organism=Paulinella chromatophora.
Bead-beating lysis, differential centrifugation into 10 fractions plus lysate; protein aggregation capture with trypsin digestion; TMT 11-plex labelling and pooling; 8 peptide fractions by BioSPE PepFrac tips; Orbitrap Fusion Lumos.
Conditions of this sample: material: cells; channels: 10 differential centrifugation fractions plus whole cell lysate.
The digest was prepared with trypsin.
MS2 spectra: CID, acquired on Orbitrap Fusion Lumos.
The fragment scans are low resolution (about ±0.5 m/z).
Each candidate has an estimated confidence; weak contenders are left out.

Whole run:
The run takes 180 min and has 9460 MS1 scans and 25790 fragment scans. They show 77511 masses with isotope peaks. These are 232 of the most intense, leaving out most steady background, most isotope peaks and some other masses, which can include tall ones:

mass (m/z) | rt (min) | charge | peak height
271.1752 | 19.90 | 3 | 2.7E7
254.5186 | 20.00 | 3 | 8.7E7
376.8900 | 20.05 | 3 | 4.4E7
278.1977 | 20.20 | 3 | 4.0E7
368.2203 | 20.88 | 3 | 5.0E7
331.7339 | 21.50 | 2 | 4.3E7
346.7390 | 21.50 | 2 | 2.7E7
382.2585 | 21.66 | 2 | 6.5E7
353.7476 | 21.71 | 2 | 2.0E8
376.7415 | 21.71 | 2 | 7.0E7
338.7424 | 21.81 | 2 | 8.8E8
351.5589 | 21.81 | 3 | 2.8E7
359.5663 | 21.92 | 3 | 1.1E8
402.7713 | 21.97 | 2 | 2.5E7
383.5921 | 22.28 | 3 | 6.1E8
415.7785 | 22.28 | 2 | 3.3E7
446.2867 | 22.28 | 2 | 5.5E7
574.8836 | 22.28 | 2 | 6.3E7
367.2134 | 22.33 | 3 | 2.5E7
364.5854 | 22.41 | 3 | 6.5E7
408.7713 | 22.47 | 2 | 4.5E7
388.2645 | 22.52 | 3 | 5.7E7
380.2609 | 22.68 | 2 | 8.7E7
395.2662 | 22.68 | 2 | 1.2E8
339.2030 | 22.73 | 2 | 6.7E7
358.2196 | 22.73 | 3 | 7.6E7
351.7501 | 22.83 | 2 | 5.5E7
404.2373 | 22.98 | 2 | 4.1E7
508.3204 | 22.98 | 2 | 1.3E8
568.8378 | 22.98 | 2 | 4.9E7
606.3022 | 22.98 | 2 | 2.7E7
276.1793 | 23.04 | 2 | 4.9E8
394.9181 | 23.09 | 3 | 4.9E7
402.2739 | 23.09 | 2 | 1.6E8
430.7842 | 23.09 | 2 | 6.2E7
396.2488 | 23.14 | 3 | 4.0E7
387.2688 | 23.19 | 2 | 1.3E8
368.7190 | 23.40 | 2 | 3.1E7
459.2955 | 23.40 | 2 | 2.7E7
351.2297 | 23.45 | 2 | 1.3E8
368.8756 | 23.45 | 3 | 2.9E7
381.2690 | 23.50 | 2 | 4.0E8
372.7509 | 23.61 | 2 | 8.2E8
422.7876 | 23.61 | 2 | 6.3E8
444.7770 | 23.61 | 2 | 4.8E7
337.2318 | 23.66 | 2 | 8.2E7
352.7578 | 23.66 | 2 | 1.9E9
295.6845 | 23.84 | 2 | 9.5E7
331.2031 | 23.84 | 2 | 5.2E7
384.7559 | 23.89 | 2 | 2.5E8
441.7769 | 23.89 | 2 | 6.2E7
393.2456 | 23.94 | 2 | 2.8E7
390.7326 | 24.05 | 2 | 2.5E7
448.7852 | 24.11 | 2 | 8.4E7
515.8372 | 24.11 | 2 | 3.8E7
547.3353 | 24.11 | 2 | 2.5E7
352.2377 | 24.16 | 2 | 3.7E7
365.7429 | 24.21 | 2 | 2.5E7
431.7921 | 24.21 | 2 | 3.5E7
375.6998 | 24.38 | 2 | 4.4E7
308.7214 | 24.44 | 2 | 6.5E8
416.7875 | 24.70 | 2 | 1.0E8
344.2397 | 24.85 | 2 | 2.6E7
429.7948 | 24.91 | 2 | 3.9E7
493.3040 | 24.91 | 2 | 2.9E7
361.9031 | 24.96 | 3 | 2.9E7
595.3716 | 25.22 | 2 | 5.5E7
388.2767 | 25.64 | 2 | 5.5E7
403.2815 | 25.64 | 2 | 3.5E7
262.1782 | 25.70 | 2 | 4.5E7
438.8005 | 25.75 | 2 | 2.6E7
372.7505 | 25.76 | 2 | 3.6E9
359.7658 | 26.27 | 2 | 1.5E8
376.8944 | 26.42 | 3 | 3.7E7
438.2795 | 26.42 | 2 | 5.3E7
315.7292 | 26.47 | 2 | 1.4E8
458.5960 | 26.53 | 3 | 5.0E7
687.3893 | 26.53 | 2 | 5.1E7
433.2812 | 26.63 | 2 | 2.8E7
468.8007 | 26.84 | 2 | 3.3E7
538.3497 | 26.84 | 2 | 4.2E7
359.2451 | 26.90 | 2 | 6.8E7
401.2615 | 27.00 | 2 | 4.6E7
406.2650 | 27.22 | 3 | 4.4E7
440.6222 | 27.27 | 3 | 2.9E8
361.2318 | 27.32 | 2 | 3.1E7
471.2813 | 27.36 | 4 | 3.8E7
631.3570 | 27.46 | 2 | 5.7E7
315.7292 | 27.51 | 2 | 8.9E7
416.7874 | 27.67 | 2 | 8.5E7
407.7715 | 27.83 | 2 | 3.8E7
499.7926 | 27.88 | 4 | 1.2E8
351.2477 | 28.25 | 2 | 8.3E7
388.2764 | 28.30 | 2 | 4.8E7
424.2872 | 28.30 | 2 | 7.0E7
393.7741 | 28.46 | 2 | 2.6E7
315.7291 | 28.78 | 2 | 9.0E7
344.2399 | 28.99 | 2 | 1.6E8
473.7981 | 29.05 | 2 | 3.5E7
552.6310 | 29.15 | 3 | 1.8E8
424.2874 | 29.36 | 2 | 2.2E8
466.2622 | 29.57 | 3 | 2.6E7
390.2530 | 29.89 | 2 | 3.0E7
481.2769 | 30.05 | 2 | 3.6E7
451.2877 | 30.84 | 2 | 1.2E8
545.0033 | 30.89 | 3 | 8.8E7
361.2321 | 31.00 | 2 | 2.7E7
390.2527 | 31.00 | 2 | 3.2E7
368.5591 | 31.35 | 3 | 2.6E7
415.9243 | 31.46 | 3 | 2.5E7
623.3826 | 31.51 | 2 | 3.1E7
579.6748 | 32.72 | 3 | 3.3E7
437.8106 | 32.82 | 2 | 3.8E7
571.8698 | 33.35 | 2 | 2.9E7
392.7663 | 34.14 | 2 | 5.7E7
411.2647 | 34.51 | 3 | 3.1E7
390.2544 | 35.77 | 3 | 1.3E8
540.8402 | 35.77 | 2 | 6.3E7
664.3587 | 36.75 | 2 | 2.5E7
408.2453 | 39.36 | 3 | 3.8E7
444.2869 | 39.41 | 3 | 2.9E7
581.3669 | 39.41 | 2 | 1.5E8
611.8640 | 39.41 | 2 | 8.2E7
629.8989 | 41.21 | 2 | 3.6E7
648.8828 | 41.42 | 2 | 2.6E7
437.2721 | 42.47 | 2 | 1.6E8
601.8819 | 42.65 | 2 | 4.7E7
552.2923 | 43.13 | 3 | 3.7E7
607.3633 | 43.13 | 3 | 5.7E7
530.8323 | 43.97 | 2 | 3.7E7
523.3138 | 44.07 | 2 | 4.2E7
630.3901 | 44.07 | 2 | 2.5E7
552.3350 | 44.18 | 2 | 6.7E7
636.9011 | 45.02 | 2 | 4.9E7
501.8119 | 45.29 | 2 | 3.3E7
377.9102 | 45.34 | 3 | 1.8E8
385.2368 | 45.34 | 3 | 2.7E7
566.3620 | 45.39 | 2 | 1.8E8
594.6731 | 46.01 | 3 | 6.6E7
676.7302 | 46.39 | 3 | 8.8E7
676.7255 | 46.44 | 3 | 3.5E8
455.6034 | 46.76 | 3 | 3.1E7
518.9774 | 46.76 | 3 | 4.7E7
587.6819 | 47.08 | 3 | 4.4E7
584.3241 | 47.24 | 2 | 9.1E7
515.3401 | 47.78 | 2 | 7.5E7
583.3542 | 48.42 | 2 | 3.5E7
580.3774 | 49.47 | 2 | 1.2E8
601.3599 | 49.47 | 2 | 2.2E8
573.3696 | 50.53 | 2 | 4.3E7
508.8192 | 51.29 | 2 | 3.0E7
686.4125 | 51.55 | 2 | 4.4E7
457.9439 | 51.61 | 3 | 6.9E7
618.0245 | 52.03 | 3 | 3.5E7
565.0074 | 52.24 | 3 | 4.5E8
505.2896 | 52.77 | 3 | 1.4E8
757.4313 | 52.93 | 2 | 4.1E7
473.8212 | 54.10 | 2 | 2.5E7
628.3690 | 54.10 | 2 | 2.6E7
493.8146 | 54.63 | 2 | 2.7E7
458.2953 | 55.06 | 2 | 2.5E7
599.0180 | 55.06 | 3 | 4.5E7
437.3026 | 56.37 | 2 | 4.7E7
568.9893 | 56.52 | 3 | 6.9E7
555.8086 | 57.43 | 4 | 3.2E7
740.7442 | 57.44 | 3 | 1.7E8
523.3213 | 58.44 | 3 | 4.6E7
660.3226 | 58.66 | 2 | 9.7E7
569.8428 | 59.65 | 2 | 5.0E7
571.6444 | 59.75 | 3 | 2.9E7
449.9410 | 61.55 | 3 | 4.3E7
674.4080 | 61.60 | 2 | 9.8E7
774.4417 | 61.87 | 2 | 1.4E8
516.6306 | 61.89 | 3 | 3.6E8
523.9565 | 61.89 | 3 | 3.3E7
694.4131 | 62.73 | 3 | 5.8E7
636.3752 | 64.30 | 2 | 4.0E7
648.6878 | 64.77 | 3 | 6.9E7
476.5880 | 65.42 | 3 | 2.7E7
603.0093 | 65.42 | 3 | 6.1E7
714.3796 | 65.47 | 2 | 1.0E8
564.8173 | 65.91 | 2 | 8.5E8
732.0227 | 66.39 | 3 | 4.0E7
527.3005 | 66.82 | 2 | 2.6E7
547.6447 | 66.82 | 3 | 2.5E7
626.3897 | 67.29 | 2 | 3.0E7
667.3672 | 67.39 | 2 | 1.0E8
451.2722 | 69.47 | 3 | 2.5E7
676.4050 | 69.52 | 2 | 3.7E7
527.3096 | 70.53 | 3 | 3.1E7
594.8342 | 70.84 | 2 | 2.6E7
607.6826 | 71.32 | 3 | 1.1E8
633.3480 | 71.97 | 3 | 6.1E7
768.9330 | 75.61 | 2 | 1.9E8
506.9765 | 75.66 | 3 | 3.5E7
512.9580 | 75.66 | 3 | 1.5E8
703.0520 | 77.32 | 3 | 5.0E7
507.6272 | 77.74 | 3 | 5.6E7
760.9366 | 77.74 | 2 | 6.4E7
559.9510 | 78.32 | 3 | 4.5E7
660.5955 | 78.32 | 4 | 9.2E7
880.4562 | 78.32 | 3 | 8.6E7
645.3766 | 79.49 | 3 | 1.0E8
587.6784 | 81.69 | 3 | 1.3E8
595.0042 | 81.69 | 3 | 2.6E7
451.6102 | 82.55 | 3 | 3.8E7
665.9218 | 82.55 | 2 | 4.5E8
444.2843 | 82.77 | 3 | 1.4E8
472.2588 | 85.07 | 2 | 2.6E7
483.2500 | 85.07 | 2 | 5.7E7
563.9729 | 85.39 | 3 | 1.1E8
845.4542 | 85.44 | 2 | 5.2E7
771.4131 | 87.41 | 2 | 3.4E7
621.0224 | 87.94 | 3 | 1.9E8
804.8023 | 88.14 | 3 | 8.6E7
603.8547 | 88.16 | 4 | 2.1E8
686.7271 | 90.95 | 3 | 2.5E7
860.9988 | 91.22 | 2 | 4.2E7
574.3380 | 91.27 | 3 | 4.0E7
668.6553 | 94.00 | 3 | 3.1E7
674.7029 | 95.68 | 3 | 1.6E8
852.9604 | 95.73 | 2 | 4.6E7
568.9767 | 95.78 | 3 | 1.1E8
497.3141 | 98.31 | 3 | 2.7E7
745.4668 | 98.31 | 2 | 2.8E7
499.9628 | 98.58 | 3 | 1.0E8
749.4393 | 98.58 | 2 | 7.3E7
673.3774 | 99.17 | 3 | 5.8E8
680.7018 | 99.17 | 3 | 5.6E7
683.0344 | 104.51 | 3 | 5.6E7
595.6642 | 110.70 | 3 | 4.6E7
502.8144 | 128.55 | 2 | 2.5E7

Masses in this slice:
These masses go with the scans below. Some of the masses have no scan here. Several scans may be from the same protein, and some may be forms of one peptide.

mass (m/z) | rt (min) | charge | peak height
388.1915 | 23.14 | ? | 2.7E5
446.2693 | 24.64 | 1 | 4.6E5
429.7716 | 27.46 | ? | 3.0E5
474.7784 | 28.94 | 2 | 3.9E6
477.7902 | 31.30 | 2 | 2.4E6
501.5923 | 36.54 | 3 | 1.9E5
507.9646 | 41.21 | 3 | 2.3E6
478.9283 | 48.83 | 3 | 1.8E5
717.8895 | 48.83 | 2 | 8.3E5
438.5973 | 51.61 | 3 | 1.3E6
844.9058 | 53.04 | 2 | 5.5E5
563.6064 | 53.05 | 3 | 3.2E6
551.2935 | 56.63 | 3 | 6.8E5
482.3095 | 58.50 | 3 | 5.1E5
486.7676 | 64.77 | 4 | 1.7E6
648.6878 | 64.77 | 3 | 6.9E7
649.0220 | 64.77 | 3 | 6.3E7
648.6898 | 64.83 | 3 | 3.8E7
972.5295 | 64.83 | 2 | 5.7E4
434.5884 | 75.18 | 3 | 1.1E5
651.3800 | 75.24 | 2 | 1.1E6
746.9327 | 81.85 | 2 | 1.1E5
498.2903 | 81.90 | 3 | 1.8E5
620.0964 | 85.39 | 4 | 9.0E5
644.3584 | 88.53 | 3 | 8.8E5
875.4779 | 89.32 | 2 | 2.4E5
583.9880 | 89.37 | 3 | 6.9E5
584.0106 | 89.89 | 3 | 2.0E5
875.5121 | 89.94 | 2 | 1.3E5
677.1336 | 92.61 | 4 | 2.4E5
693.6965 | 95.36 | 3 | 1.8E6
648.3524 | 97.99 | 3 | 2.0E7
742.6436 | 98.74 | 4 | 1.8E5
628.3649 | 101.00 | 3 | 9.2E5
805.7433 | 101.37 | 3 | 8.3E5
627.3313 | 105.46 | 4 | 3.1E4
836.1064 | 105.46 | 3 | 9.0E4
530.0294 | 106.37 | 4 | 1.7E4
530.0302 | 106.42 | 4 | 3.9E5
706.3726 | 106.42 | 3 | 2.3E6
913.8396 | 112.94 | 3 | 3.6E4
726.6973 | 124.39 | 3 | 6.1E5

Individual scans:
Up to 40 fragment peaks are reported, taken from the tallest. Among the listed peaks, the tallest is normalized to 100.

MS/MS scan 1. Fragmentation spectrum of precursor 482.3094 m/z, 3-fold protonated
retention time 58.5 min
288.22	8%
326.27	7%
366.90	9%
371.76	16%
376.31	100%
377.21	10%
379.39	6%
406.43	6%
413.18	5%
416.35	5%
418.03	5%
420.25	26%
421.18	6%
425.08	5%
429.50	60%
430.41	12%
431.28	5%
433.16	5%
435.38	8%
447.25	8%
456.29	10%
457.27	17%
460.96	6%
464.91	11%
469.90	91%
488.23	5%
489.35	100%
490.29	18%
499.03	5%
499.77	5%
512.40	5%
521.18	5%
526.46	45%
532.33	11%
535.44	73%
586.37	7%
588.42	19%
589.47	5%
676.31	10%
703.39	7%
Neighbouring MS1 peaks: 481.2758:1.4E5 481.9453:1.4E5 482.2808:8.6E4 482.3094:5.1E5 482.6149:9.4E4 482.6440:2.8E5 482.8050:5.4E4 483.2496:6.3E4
ID: SK(tmt)SPLDVIK(tmt)
Match confidence: 95%
Fragment matches:
489.35: y2
376.31: y1
469.90: b7-H2O++
535.44: b8++
429.50: b6++
526.46: b8-H2O++
420.25: b6-H2O++
588.42: y3
490.29: y2 13C
457.27: y6++
371.76: b5++
532.33: b3
377.21: y1 13C
703.39: y4
589.47: y3 13C

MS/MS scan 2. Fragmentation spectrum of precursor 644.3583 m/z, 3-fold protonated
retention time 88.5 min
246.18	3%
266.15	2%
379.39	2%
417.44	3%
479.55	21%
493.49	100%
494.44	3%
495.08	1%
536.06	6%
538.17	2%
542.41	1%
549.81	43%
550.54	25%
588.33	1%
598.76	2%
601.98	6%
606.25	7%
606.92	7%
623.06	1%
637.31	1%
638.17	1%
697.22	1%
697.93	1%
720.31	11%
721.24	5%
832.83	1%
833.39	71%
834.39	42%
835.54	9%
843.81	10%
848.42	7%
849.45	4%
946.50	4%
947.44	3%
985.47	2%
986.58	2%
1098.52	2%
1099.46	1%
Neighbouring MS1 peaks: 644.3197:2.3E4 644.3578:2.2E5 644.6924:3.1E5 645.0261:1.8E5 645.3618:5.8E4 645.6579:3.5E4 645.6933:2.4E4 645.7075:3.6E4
ID: (tmt)-YLVDAGHIPVVYEAR
Match confidence: 99%
Fragment matches:
493.49: b7++
833.39: y7
549.81: b8++
834.39: y7 13C
720.31: b4
843.81: b13++
606.25: y11++
848.42: b6
721.24: b4 13C
946.50: y8
849.45: b6 13C
417.44: y7++
947.44: y8 13C
246.18: y2
985.47: b7
538.17: y4
1098.52: b8
637.31: y5
1099.46: b8 13C

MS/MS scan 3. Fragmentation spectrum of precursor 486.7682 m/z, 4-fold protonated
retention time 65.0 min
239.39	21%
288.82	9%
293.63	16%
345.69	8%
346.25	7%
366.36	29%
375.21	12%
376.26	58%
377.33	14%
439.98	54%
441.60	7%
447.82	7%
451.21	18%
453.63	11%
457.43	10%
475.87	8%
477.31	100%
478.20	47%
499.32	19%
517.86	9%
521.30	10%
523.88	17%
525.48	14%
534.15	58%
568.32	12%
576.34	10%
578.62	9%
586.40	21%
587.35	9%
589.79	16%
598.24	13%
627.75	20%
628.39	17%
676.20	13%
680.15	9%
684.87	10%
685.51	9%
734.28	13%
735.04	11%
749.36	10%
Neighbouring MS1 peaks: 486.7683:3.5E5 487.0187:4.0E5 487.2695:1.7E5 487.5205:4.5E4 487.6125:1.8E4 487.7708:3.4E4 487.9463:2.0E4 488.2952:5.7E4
ID: (tmt)-TPASYEYNVNVTK(tmt)
Match confidence: 99%
Fragment matches:
477.31: y2
376.26: y1
534.15: y7++
439.98: b6++
586.40: b4
239.39: y2++
627.75: b9++
499.32: b3
377.33: y1 13C
734.28: b11++
598.24: y8++
568.32: b4-H2O
576.34: y3
521.30: b7++
749.36: b5
684.87: b10++
680.15: y9++
288.82: y3++
587.35: b4 13C
345.69: y4++

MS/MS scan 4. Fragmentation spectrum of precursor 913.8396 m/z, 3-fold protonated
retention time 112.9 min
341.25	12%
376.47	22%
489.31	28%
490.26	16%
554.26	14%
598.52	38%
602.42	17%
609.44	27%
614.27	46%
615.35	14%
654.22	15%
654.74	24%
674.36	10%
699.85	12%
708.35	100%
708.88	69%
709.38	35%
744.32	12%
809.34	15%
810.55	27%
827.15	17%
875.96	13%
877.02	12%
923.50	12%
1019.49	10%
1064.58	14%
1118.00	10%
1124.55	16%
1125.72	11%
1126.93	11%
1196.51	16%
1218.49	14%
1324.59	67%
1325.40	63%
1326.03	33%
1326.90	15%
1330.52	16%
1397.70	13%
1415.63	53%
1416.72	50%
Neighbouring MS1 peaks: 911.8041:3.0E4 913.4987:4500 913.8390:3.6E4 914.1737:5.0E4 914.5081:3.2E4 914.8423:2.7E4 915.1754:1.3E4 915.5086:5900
ID: (tmt)-DGIVPVLSNAEPTPTC(cam)DAALLK(tmt)
Match confidence: 99%
Fragment matches:
708.35: y11++
1324.59: b11
1325.40: b11 13C
1415.63: y11
1416.72: y11 13C
614.27: b4
598.52: b10++
489.31: y2
810.55: b14++ or b6
609.44: y9++
602.42: y3
1124.55: b9
615.35: b4 13C
1397.70: y11-H2O
923.50: b7
744.32: y5
1125.72: b9 13C
1019.49: y7

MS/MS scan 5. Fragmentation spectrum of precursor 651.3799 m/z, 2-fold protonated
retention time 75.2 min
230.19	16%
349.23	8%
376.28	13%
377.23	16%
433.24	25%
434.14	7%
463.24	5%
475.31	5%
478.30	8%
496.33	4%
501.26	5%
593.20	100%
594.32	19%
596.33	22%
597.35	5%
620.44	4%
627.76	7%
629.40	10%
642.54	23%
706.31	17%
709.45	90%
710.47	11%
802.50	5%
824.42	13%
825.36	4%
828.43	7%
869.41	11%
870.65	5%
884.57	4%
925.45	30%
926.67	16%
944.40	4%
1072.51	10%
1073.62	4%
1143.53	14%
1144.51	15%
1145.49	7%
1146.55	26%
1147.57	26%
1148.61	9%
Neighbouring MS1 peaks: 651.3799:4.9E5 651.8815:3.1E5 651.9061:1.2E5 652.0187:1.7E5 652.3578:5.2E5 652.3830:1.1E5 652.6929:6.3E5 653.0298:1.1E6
ID: (tmt)-FTDLYGK(tmt)
Match confidence: 99%
Fragment matches:
593.20: b3
709.45: y4
925.45: y6
433.24: y2
642.54: precursor-H2O++
596.33: y3
594.32: b3 13C
706.31: b4
377.23: b1
376.28: y1
824.42: y5
869.41: b5
710.47: y4 13C
349.23: a1
478.30: b2
434.14: y2 13C
597.35: y3 13C
463.24: y6++
825.36: y5 13C

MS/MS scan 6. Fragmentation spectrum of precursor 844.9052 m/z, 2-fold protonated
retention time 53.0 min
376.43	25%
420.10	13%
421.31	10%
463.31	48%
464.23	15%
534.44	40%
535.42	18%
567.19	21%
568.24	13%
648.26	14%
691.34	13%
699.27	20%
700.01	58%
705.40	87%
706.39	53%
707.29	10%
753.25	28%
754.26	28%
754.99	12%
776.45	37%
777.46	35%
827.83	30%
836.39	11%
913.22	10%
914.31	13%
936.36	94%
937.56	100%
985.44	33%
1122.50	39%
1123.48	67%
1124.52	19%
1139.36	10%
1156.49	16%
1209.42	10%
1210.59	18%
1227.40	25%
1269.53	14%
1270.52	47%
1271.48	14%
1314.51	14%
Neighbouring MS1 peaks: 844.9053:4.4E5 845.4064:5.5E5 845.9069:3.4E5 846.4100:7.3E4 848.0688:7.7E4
ID: YQQFWC(cam)AGNASK(tmt)
Match confidence: 99%
Fragment matches:
936.36: y7
705.40: y5
463.31: y2
534.44: y3
1122.50: y8
776.45: y6
753.25: b5
376.43: y1
567.19: b4
699.27: y10++
535.42: y3 13C
464.23: y2 13C
648.26: y4
1269.53: y9
420.10: b3
1209.42: b10-NH3
913.22: b6

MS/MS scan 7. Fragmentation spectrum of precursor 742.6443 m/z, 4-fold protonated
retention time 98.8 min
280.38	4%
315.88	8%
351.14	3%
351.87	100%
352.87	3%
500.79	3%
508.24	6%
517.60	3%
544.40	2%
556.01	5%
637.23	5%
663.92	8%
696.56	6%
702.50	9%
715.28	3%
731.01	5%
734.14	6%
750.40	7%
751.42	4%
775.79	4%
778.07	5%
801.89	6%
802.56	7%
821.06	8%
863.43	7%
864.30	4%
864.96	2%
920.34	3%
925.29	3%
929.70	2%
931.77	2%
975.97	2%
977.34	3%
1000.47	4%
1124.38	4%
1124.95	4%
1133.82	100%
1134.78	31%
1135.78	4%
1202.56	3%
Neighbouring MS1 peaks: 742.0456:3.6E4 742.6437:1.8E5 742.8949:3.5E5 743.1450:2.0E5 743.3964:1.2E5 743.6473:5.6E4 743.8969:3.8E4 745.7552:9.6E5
ID: (tmt)-K(tmt)DPPVDESYLYTTHLLEFGER
Match confidence: 99%
Fragment matches:
351.87: b2++
1133.82: y19++
702.50: b2
663.92: b8++
863.43: y7
750.40: y6
508.24: y4
801.89: b10++
637.23: y5
1000.47: y8
751.42: y6 13C
864.30: y7 13C
500.79: y8++
1202.56: y10
864.96: y14++

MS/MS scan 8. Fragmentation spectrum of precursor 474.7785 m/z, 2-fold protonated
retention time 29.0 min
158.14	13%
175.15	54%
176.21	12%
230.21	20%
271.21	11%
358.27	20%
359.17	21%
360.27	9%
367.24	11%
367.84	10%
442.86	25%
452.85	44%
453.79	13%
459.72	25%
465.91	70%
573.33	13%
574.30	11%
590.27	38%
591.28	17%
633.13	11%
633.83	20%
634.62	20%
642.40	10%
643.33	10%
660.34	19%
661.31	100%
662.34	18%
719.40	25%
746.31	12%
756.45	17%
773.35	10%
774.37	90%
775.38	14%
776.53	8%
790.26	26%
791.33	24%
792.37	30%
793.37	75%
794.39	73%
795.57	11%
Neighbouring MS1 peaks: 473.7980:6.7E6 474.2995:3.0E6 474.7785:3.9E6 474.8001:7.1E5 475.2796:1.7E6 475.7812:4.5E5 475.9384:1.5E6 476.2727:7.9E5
ID: (tmt)-GTAMALR
Match confidence: 90%
Competing matches: (tmt)-GATMALR, probability 5%
The peaks leave doubt about the order of one residue pair.
Fragment matches under the best match:
661.31: b5
774.37: b6
465.91: precursor-H2O++
175.15: y1
590.27: b4
359.17: y3
662.34: y6
591.28: b4 13C
756.45: b6-H2O
775.38: b6 13C
643.33: b5-H2O

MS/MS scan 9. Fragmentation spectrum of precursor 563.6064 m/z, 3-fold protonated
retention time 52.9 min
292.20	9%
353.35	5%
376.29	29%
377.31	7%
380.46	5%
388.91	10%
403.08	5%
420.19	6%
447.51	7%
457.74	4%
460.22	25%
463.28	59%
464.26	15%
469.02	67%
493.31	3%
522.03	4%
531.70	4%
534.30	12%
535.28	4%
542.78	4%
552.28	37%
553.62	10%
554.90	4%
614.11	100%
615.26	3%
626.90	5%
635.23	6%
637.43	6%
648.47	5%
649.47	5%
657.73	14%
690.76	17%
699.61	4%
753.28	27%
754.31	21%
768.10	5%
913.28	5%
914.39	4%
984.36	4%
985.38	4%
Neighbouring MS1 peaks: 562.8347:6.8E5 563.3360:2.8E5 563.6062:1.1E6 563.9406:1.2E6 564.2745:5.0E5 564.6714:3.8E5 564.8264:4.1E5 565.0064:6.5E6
Same neutral mass as scan 6, at another charge and at about the same time. Recurring here: that scan's b3, b5, b6, y1, y2 and y3.
ID: YQQFWC(cam)AGNASK(tmt)
Match confidence: 99%
Fragment matches:
614.11: b10++
469.02: y7++
463.28: y2
376.29: y1
753.28: b5
460.22: y7-NH3++ or y7-H2O++
690.76: y10-NH3++ or y10-H2O++
464.26: y2 13C
657.73: b11++
534.30: y3
388.91: y6++
292.20: b2
377.31: y1 13C
635.23: y9++
420.19: b3
403.08: b3-NH3
913.28: b6
353.35: y5++
535.28: y3 13C
984.36: b7

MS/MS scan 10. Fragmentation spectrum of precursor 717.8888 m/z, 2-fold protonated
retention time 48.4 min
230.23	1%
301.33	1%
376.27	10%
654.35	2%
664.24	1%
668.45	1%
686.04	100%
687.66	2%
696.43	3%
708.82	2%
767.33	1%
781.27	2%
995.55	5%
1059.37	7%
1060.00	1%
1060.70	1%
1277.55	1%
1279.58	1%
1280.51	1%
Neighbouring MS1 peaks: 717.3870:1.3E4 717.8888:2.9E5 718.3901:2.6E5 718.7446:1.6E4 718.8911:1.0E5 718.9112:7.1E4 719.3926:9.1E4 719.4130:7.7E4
ID: (tmt)-AM(ox)GYIYDK(tmt)
Match confidence: 90%
Fragment matches:
376.27: y1
1059.37: b7
654.35: y3
708.82: precursor-H2O++

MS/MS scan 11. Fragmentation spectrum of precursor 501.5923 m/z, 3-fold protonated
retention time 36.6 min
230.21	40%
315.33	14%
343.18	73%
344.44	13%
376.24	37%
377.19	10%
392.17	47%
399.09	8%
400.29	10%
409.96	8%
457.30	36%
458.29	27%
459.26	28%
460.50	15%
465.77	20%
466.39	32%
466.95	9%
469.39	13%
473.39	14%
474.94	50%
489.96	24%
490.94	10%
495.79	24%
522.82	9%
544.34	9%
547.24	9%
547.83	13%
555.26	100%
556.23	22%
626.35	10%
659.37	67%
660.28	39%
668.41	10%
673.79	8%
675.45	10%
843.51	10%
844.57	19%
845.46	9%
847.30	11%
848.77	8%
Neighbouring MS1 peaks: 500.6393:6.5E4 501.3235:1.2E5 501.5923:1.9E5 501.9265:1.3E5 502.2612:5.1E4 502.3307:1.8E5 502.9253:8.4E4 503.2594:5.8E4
ID: TK(tmt)FDNLYGC(cam)R
Match confidence: 60%
Fragment matches:
555.26: y4
474.94: b6++
392.17: y3
230.21: b2++
459.26: b2
495.79: precursor-H2O+++
465.77: b6-H2O++
668.41: y5
522.82: y8++

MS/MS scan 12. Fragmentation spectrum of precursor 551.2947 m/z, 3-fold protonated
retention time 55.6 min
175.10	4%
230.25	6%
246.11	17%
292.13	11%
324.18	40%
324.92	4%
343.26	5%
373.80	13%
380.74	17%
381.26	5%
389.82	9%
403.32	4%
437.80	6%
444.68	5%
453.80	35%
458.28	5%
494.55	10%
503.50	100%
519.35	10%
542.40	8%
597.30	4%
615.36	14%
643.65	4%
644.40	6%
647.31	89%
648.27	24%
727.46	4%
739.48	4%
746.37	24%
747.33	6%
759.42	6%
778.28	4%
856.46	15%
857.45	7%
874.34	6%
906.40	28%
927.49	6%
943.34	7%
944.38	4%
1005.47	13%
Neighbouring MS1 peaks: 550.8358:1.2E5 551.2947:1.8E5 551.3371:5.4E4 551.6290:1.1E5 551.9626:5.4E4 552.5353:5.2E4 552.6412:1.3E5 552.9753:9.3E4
ID: (tmt)-VGGATYQVPM(ox)EVR
Match confidence: 99%
Fragment matches:
503.50: b8++
647.31: y5
324.18: y5++
453.80: b7++
906.40: b7
746.37: y6
648.27: y5 13C
380.74: b6-H2O++
856.46: y7-H2O
615.36: b5
1005.47: b8
373.80: y6++
519.35: y8++
389.82: b6++
857.45: y7-H2O 13C
874.34: y7
747.33: y6 13C
437.80: y7++
444.68: b7-H2O++
403.32: y3
739.48: b12++
175.10: y1
778.28: b6
597.30: b5-H2O

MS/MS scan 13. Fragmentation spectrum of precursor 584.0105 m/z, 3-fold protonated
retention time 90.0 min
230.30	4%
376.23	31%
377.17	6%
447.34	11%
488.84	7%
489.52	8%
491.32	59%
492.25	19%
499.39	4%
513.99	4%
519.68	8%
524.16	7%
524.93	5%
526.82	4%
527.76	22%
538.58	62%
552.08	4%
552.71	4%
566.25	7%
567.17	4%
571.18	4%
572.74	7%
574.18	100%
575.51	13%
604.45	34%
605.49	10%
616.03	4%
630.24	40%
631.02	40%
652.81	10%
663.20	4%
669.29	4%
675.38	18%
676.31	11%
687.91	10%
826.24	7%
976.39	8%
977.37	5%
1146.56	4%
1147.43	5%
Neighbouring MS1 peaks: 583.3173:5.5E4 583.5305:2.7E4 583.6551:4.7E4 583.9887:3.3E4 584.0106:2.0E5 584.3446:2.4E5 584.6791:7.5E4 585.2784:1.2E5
ID: (tmt)-IGYVAQDVAIDK(tmt)
Match confidence: 98%
Fragment matches:
574.18: b9++
538.58: b8++
491.32: y2
630.24: b10++
604.45: y3
376.23: y1
492.25: y2 13C
675.38: y4
605.49: y3 13C
687.91: b11++
976.39: b7
488.84: b7++
377.17: y1 13C
977.37: b7 13C
1146.56: b9

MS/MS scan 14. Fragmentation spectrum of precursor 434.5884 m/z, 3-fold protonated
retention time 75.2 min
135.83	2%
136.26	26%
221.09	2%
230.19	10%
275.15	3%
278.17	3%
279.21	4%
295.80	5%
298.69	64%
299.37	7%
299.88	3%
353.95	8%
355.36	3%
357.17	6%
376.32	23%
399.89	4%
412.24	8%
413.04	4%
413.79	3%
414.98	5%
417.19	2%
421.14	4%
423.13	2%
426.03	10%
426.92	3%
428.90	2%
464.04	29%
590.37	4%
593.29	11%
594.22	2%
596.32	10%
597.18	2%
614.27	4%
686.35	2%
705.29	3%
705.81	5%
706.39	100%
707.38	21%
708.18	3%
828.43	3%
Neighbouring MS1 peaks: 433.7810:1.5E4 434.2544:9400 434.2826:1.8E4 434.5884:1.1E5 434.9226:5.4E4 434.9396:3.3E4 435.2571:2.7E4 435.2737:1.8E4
Same neutral mass as scan 5, in a different charge state and at about the same time. Shared peaks include that scan's b3, b4, y1 and y3.
ID: (tmt)-FTDLYGK(tmt)
Match confidence: 90%
Fragment matches:
706.39: b4
298.69: y3++
464.04: b6++
136.26: immonium Y
376.32: y1
707.38: b4 13C
593.29: b3
426.03: b5-H2O++
596.32: y3
355.36: y4++
597.18: y3 13C
594.22: b3 13C

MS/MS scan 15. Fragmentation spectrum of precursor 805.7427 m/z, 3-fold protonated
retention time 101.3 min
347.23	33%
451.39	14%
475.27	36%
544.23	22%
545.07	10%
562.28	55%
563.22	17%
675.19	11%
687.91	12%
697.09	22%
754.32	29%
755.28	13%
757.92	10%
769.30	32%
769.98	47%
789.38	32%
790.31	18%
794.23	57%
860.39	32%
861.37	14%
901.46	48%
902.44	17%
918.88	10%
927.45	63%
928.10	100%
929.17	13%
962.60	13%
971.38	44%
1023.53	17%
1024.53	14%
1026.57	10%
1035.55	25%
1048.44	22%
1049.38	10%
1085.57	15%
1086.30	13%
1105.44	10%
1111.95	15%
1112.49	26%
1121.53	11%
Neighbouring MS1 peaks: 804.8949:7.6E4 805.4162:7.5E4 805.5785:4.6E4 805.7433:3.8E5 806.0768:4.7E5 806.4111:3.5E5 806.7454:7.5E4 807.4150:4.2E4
ID: (tmt)-ADQPLFFGEGTYANLSQTAR
Match confidence: 99%
Fragment matches:
927.45: b15++
562.28: y5
901.46: b6
971.38: b16++
475.27: y4
347.23: y3
789.38: y7
769.30: b12-H2O++
860.39: y8
754.32: b5
697.09: b11++
544.23: b3
1048.44: b7
790.31: y7 13C
902.44: b6 13C
1023.53: y9
563.22: y5 13C
1085.57: b18++
451.39: b6++
861.37: y8 13C
1024.53: y9 13C
755.28: b5 13C
687.91: b11-H2O++
1121.53: b19++
1105.44: b8
1049.38: b7 13C
545.07: b3 13C
757.92: y14++

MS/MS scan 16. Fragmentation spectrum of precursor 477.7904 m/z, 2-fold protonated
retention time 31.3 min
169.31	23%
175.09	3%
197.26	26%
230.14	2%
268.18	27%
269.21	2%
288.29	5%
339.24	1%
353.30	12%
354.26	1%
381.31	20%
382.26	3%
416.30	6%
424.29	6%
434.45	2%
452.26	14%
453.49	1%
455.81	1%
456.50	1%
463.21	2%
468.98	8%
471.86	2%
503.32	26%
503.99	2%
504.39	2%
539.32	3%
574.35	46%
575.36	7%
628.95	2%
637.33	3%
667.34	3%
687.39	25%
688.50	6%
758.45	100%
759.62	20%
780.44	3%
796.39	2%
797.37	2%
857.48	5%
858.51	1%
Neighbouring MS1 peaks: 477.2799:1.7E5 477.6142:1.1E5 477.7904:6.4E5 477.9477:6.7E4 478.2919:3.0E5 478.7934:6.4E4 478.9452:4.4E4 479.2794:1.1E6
ID: PVALASQLR
Match confidence: 99%
Fragment matches:
758.45: y7
574.35: y5
268.18: b3
503.32: y4
197.26: b2
687.39: y6
169.31: a2
381.31: b4
759.62: y7 13C
452.26: b5
353.30: a4
468.98: precursor-H2O++
575.36: y5 13C
688.50: y6 13C
424.29: a5
416.30: y3
288.29: y2
857.48: y8
667.34: b7
175.09: y1
382.26: b4 13C
780.44: b8
539.32: b6
858.51: y8 13C

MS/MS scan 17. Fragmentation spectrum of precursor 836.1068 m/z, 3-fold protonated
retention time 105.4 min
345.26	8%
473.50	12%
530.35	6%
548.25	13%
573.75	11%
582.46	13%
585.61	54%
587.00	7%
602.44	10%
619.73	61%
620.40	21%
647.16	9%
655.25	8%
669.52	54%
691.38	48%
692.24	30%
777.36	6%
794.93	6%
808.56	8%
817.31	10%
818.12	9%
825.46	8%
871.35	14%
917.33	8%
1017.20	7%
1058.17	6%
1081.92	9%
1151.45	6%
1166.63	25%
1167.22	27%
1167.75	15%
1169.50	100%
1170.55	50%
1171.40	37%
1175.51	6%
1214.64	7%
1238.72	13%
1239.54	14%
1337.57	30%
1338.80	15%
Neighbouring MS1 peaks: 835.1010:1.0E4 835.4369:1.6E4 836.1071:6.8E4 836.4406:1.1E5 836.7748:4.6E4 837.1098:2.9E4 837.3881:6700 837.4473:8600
ID: (tmt)-YGGAIPETYGVPVEEIQEGIR
Match confidence: 90%
Fragment matches:
1169.50: y10
619.73: b10++
669.52: b11++
585.61: y10++
1170.55: y10 13C
691.38: b5
1337.57: b11
1166.63: b20++
1238.72: b10
602.44: y5
1081.92: b18++
917.33: b7
345.26: y3
1017.20: b17++
1151.45: y10-H2O

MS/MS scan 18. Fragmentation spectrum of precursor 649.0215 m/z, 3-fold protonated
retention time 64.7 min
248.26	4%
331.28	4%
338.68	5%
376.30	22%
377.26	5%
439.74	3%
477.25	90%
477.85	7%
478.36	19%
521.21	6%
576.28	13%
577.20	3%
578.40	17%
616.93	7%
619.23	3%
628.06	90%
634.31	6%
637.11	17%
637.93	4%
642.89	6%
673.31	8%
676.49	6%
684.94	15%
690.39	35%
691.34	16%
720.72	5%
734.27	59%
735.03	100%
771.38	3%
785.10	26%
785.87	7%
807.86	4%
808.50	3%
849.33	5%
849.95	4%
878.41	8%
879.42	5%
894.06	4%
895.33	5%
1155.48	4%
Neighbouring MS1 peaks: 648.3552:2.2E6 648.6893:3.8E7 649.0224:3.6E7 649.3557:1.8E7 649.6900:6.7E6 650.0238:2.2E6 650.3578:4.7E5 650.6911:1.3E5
ID: (tmt)-TPASYEYNVNVTK(tmt) selected as M+1
Match confidence: 99%
Fragment matches:
477.25: y2
628.06: b9++
734.27: b11++
690.39: y4
785.10: b12++
376.30: y1
578.40: b8++
691.34: y4 13C
684.94: b10++
576.28: y3
673.31: y4-NH3
878.41: b6
521.21: b7++
377.26: y1 13C
879.42: b6 13C
331.28: b1
1155.48: b8
807.86: y12++
577.20: y3 13C
771.38: y5-H2O
439.74: b6++

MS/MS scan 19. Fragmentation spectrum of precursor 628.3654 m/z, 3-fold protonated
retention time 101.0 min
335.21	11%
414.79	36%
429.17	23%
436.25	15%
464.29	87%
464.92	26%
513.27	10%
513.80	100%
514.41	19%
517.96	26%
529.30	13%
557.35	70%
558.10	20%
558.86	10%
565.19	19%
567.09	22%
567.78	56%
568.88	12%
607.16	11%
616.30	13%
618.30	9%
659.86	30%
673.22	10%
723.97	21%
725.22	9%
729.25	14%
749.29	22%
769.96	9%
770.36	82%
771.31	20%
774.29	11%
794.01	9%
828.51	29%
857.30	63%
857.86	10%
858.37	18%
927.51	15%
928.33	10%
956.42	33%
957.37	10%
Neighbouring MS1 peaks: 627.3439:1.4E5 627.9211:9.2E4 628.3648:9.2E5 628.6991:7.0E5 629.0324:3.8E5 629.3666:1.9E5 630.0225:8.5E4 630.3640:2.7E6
ID: (tmt)-SLGEIVVVSPDVGGVAR
Match confidence: 99%
Fragment matches:
513.80: b8++
464.29: b7++
770.36: y8
557.35: b9++
857.30: y9
414.79: b6++
956.42: y10
828.51: b6
429.17: y9++
771.31: y8 13C
927.51: b7
729.25: b5
616.30: b4
673.22: y7
928.33: b7 13C
957.37: y10 13C
769.96: b14++

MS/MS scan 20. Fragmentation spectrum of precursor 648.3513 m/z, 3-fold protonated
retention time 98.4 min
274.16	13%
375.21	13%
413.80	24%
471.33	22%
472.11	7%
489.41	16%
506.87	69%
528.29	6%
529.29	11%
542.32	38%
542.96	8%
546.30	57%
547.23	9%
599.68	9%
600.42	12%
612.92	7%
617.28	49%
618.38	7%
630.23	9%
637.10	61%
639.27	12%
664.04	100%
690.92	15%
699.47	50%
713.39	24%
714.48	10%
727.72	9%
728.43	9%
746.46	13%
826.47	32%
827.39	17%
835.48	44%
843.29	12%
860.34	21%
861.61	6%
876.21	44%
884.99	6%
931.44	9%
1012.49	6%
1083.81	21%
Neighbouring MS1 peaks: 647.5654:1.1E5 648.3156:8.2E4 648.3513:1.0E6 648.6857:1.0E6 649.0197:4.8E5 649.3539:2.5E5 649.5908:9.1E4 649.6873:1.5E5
ID: (tmt)-LAGELIDAANEAGNTVR
Match confidence: 99%
Fragment matches:
664.04: b11++
506.87: b8++
546.30: y5
699.47: b12++
617.28: y6
876.21: b16-H2O++
835.48: b15++
542.32: b9++
826.47: b6
713.39: b5
413.80: b6++
471.33: b3
860.34: y8
827.39: b6 13C
274.16: y2
375.21: y3
746.46: y7
600.42: b4
529.29: y5-NH3
714.48: b5 13C
547.23: y5 13C
727.72: b13++ or y14-H2O++
599.68: b10++
931.44: y9
618.38: y6 13C
884.99: b16++
1012.49: b8
528.29: y5-H2O

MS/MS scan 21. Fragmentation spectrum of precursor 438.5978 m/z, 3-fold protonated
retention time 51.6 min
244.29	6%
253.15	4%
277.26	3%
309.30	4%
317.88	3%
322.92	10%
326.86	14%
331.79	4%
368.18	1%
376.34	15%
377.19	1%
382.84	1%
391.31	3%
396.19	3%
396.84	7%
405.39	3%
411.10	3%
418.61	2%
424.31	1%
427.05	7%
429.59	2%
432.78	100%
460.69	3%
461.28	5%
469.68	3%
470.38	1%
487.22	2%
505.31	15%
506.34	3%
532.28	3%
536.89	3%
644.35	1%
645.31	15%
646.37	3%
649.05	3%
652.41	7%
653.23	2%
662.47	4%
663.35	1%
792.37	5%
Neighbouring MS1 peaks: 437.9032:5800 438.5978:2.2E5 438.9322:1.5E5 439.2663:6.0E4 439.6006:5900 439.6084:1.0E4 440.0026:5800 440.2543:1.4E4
ID: QLVHALFEK(tmt)
Match confidence: 99%
Fragment matches:
432.78: precursor-H2O+++
376.34: y1
645.31: b6-NH3
505.31: y2
326.86: y3++
322.92: b6-H2O++
652.41: y3
331.79: b6++
662.47: b6
536.89: y7++
646.37: b6-NH3 13C
405.39: b7++
506.34: y2 13C
653.23: y3 13C
377.19: y1 13C
663.35: b6 13C

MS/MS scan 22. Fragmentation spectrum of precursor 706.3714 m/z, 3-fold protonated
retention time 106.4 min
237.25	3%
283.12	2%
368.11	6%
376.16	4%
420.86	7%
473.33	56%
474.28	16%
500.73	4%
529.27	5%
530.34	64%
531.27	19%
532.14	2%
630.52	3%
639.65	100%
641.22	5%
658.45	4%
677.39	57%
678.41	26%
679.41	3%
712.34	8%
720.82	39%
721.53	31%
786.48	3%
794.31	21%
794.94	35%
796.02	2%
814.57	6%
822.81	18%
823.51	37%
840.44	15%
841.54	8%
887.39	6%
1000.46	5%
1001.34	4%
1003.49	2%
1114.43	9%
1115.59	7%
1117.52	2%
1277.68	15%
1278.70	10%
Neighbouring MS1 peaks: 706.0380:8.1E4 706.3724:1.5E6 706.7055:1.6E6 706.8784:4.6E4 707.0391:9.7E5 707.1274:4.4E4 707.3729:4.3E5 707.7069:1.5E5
ID: (tmt)-DALENDLNYYFGPK(tmt)
Match confidence: 99%
Fragment matches:
639.65: b9++
530.34: y3
677.39: y4
473.33: y2
720.82: b10++
794.94: y11++
678.41: y4 13C
794.31: b11++
531.27: y3 13C
822.81: b12++
474.28: y2 13C
1277.68: b9
840.44: y5
1278.70: b9 13C
1114.43: b8
841.54: y5 13C
1115.59: b8 13C
420.86: y5++
887.39: b6
1000.46: b7
529.27: b3
1001.34: b7 13C
658.45: b4
500.73: b7++
376.16: y1
237.25: y2++
1117.52: y7
1003.49: y6

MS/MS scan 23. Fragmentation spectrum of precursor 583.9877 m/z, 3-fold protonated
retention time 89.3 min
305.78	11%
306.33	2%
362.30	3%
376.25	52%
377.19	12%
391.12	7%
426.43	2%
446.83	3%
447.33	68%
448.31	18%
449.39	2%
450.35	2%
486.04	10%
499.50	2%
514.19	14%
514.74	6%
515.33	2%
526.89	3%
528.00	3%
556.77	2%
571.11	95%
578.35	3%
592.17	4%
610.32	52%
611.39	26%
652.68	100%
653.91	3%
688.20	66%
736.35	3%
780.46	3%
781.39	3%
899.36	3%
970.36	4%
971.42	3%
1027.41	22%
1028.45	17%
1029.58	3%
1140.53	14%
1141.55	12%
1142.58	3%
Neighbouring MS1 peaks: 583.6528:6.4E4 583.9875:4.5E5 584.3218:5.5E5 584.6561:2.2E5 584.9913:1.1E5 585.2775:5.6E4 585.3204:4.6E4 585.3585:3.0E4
ID: (tmt)-DIN(deam)YYAGLYAK(tmt)
Match confidence: 95%
Fragment matches:
652.68: b9++
571.11: b8++
447.33: y2
688.20: b10++
376.25: y1
610.32: y3
611.39: y3 13C
1027.41: b7
448.31: y2 13C
1028.45: b7 13C
514.19: b7++
1140.53: b8
377.19: y1 13C
1141.55: b8 13C
305.78: y3++
486.04: b6++
970.36: b6
362.30: y4++
899.36: b5
971.42: b6 13C
780.46: y5
736.35: b4
426.43: y6++

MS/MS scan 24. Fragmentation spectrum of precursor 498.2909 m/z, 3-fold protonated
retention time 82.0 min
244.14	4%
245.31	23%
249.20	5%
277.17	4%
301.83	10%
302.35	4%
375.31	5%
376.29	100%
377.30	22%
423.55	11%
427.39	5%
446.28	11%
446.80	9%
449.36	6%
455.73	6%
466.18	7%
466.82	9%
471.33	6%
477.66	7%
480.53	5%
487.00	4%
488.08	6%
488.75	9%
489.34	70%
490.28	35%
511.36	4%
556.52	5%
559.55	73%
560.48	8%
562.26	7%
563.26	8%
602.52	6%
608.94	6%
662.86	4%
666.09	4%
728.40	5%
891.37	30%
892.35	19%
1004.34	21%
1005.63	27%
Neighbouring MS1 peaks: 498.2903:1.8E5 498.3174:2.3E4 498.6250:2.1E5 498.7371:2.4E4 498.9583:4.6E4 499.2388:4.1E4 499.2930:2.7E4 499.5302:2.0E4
ID: YLGDLSGGQILK(tmt)
Match confidence: 99%
Fragment matches:
376.29: y1
559.55: b11++
489.34: y2
891.37: b9
245.31: y2++
377.30: y1 13C
1004.34: b10
892.35: b9 13C
446.28: b9++
301.83: y3++
466.18: y7++
562.26: b5
608.94: y10++
602.52: y3
471.33: y2-H2O
249.20: a2
277.17: b2

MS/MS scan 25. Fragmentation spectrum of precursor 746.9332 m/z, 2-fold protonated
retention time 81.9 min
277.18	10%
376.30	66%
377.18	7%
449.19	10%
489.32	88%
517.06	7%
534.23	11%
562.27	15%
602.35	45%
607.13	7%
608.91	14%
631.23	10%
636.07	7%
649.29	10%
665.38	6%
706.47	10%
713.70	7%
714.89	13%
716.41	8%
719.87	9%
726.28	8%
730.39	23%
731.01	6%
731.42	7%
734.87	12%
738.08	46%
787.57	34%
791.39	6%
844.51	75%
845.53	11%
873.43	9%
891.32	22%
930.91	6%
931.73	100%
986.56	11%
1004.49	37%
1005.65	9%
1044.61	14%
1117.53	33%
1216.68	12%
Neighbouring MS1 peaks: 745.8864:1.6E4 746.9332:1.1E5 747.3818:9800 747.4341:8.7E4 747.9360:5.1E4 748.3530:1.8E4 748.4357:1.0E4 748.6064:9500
Same neutral mass as scan 24, at another charge and at about the same time. Recurring here: that scan's b2, b5, b9, b10, y1, y2, y3 and y10++.
ID: YLGDLSGGQILK(tmt)
Match confidence: 99%
Fragment matches:
931.73: y7
489.32: y2
844.51: y6
376.30: y1
738.08: precursor-H2O++
602.35: y3
1004.49: b10
787.57: y5
1117.53: b11
730.39: y4
891.32: b9
562.27: b5
1044.61: y8
608.91: y10++
1216.68: y10
845.53: y6 13C
986.56: b10-H2O
534.23: a5
649.29: b6
449.19: b4
631.23: b6-H2O
277.18: b2
873.43: b9-H2O
1005.65: b10 13C
377.18: y1 13C
665.38: y11++

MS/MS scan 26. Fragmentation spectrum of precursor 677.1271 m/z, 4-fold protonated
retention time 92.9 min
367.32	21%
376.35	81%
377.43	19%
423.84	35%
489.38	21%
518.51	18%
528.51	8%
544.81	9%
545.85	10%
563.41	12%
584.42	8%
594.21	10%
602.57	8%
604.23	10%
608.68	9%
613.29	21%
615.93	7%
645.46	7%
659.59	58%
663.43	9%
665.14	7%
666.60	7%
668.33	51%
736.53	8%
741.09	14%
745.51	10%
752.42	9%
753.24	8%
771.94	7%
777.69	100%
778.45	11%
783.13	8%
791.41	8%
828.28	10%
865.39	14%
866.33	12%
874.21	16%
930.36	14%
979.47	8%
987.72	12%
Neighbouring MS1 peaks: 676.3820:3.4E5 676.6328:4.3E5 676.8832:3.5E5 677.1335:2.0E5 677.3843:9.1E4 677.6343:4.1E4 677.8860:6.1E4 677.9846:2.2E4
ID: (tmt)-EFSTETEATYTQELLK(tmt)K(tmt)
Match confidence: 99%
Fragment matches:
376.35: y1
659.59: y7++
423.84: y3++
613.29: b9++
367.32: y2++
377.43: y1 13C
874.21: b13++
930.36: b14++
741.09: y8++
745.51: b11++
791.41: y9++
736.53: b11-H2O++

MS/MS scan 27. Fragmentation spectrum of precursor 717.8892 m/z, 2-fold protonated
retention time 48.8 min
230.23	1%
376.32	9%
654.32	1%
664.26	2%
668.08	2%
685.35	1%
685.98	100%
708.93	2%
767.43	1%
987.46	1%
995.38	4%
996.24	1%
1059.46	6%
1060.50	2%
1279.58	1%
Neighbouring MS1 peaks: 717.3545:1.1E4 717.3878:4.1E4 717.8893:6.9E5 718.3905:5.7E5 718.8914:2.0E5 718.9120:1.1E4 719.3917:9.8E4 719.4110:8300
The same precursor as scan 10 and at about the same time. Recurring here: scan 10's b7, y1 and y3.
ID: (tmt)-AM(ox)GYIYDK(tmt)
Match confidence: 90%
Fragment matches:
376.32: y1
1059.46: b7
1060.50: b7 13C
654.32: y3
767.43: y4
987.46: y6

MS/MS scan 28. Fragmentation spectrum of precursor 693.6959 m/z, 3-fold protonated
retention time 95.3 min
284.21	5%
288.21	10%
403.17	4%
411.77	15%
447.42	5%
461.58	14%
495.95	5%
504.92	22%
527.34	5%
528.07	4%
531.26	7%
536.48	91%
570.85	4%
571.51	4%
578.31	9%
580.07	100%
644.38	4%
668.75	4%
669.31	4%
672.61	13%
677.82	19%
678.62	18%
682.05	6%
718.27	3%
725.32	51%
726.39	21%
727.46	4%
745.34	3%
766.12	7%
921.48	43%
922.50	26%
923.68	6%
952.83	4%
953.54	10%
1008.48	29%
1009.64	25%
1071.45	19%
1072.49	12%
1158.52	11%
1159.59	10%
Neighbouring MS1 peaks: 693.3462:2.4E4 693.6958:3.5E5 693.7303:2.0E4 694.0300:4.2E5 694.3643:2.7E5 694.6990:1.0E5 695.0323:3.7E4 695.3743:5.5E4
ID: (tmt)-QGYFPVSPNDTLQDIR
Match confidence: 99%
Fragment matches:
580.07: y10++
536.48: y9++
725.32: b4
921.48: b6
1008.48: b7
922.50: b6 13C
504.92: b7++
726.39: b4 13C
1071.45: y9
677.82: y12++
411.77: b5++
1072.49: y9 13C
1158.52: y10
288.21: y2
1159.59: y10 13C
578.31: b3
531.26: y4
527.34: y9-H2O++
570.85: y10-H2O++
403.17: y3
644.38: y5
745.34: y6
718.27: b11++

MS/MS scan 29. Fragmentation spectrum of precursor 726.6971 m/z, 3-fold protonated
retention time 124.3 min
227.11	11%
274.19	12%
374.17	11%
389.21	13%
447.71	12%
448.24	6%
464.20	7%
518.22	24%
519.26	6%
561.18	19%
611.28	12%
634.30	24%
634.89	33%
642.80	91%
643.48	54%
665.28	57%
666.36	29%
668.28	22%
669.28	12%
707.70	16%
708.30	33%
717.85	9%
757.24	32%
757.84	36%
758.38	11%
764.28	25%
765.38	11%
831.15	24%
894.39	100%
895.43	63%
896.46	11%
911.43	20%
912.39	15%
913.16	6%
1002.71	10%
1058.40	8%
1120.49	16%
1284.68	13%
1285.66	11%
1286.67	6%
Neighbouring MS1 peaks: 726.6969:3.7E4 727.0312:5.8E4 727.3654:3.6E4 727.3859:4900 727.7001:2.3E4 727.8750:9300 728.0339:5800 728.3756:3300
ID: (tmt)-AYFGPEPEFFVFEDVR
Match confidence: 99%
Fragment matches:
894.39: b6
642.80: y10++
665.28: y5
757.84: b11++
708.30: b10++
666.36: y5 13C
764.28: y6
831.15: b12++
518.22: y4
668.28: b4
911.43: y7
561.18: b8++
1120.49: b8
912.39: y7 13C
389.21: y3
1284.68: y10
669.28: b4 13C
611.28: b3
274.19: y2
1285.66: y10 13C
1002.71: b15++
1058.40: y8
464.20: b2
519.26: y4 13C

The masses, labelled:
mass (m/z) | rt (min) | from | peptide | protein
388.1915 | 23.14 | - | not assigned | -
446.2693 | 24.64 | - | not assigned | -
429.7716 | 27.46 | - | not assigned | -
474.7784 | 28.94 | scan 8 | (tmt)-GTAMALR | rps7
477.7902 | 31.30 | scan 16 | PVALASQLR | ho1
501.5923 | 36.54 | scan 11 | TK(tmt)FDNLYGC(cam)R (uncertain) | ahcY, if the peptide is right
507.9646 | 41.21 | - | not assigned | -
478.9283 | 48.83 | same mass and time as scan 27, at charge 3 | (tmt)-AM(ox)GYIYDK(tmt) | rpl17
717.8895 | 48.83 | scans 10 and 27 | (tmt)-AM(ox)GYIYDK(tmt) | rpl17
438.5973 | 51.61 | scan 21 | QLVHALFEK(tmt) | rpl17
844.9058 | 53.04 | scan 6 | YQQFWC(cam)AGNASK(tmt) | cbbA
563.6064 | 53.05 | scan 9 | YQQFWC(cam)AGNASK(tmt) | cbbA
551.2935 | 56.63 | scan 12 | (tmt)-VGGATYQVPM(ox)EVR | rps7
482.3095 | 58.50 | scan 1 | SK(tmt)SPLDVIK(tmt) | glnA
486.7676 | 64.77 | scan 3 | (tmt)-TPASYEYNVNVTK(tmt) | cbbA
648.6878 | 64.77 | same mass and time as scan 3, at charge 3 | (tmt)-TPASYEYNVNVTK(tmt) | cbbA
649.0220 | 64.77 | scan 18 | (tmt)-TPASYEYNVNVTK(tmt) selected as M+1 | cbbA
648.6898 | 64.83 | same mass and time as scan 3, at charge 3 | (tmt)-TPASYEYNVNVTK(tmt) | cbbA
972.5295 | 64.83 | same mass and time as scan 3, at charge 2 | (tmt)-TPASYEYNVNVTK(tmt) | cbbA
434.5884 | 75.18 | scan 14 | (tmt)-FTDLYGK(tmt) | glnA
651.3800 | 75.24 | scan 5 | (tmt)-FTDLYGK(tmt) | glnA
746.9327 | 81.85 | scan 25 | YLGDLSGGQILK(tmt) | ho1
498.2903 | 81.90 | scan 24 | YLGDLSGGQILK(tmt) | ho1
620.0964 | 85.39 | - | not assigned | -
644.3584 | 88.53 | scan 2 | (tmt)-YLVDAGHIPVVYEAR | pds
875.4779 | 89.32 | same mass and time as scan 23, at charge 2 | (tmt)-DIN(deam)YYAGLYAK(tmt) | cbbA
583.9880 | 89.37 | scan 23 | (tmt)-DIN(deam)YYAGLYAK(tmt) | cbbA
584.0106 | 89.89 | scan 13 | (tmt)-IGYVAQDVAIDK(tmt) | Putative multidrug efflux ABC transporter (B1X5E5)
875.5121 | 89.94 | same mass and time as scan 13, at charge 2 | (tmt)-IGYVAQDVAIDK(tmt) | Putative multidrug efflux ABC transporter (B1X5E5)
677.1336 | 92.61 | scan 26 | (tmt)-EFSTETEATYTQELLK(tmt)K(tmt) | Putative multidrug efflux ABC transporter (B1X5E5)
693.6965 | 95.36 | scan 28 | (tmt)-QGYFPVSPNDTLQDIR | glnA
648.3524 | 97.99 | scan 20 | (tmt)-LAGELIDAANEAGNTVR | rps7
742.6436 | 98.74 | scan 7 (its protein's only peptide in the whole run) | (tmt)-K(tmt)DPPVDESYLYTTHLLEFGER | gshB (rests on one peptide)
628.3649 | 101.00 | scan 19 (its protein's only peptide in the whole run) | (tmt)-SLGEIVVVSPDVGGVAR | prsA (rests on one peptide)
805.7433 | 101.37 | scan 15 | (tmt)-ADQPLFFGEGTYANLSQTAR | glnA
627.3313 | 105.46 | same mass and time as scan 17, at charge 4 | (tmt)-YGGAIPETYGVPVEEIQEGIR | cbbA
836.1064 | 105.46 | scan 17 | (tmt)-YGGAIPETYGVPVEEIQEGIR | cbbA
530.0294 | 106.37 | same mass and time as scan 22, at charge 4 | (tmt)-DALENDLNYYFGPK(tmt) | ho1
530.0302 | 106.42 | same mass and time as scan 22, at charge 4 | (tmt)-DALENDLNYYFGPK(tmt) | ho1
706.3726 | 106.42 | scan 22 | (tmt)-DALENDLNYYFGPK(tmt) | ho1
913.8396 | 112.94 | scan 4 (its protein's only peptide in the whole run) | (tmt)-DGIVPVLSNAEPTPTC(cam)DAALLK(tmt) | [acyl-carrier-protein] S-malonyltransferase (B1X481) (rests on one peptide)
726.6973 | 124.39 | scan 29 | (tmt)-AYFGPEPEFFVFEDVR | glnA

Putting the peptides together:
- Scans 1, 5, 14, 15, 28 and 29: 5 peptides of Glutamine synthetase (glnA, B1X428, Paulinella chromatophora). These scans cover residues 2-10, 24-30, 127-142, 180-195 and 279-298 of its 472 residues.
- Scans 3, 6, 9, 17, 18 and 23: 4 peptides of fructose-bisphosphate aldolase (cbbA, B1X5P7, Paulinella chromatophora). These scans cover residues 114-126, 248-268, 320-331 and 336-346 of its 357 residues.
- Scans 8, 12 and 20: 3 peptides of Small ribosomal subunit protein uS7c (rps7, B1X4W8, Paulinella chromatophora). These scans cover residues 81-93, 97-103 and 121-137 of its 157 residues.
- Scans 10, 21 and 27: 2 peptides of Large ribosomal subunit protein bL17c (rpl17, B1X4Y4, Paulinella chromatophora). These scans cover residues 66-82 of its 116 residues.
- Scans 13 and 26: 2 peptides of Putative multidrug efflux ABC transporter (PCC_0749, B1X5E5, Paulinella chromatophora). These scans cover residues 76-87 and 234-250 of its 335 residues.
- Scans 16, 22, 24 and 25: 3 peptides of heme oxygenase (biliverdin-producing) (ho1, B1X4P5, Paulinella chromatophora). These scans cover residues 2-10, 78-91 and 128-139 of its 237 residues.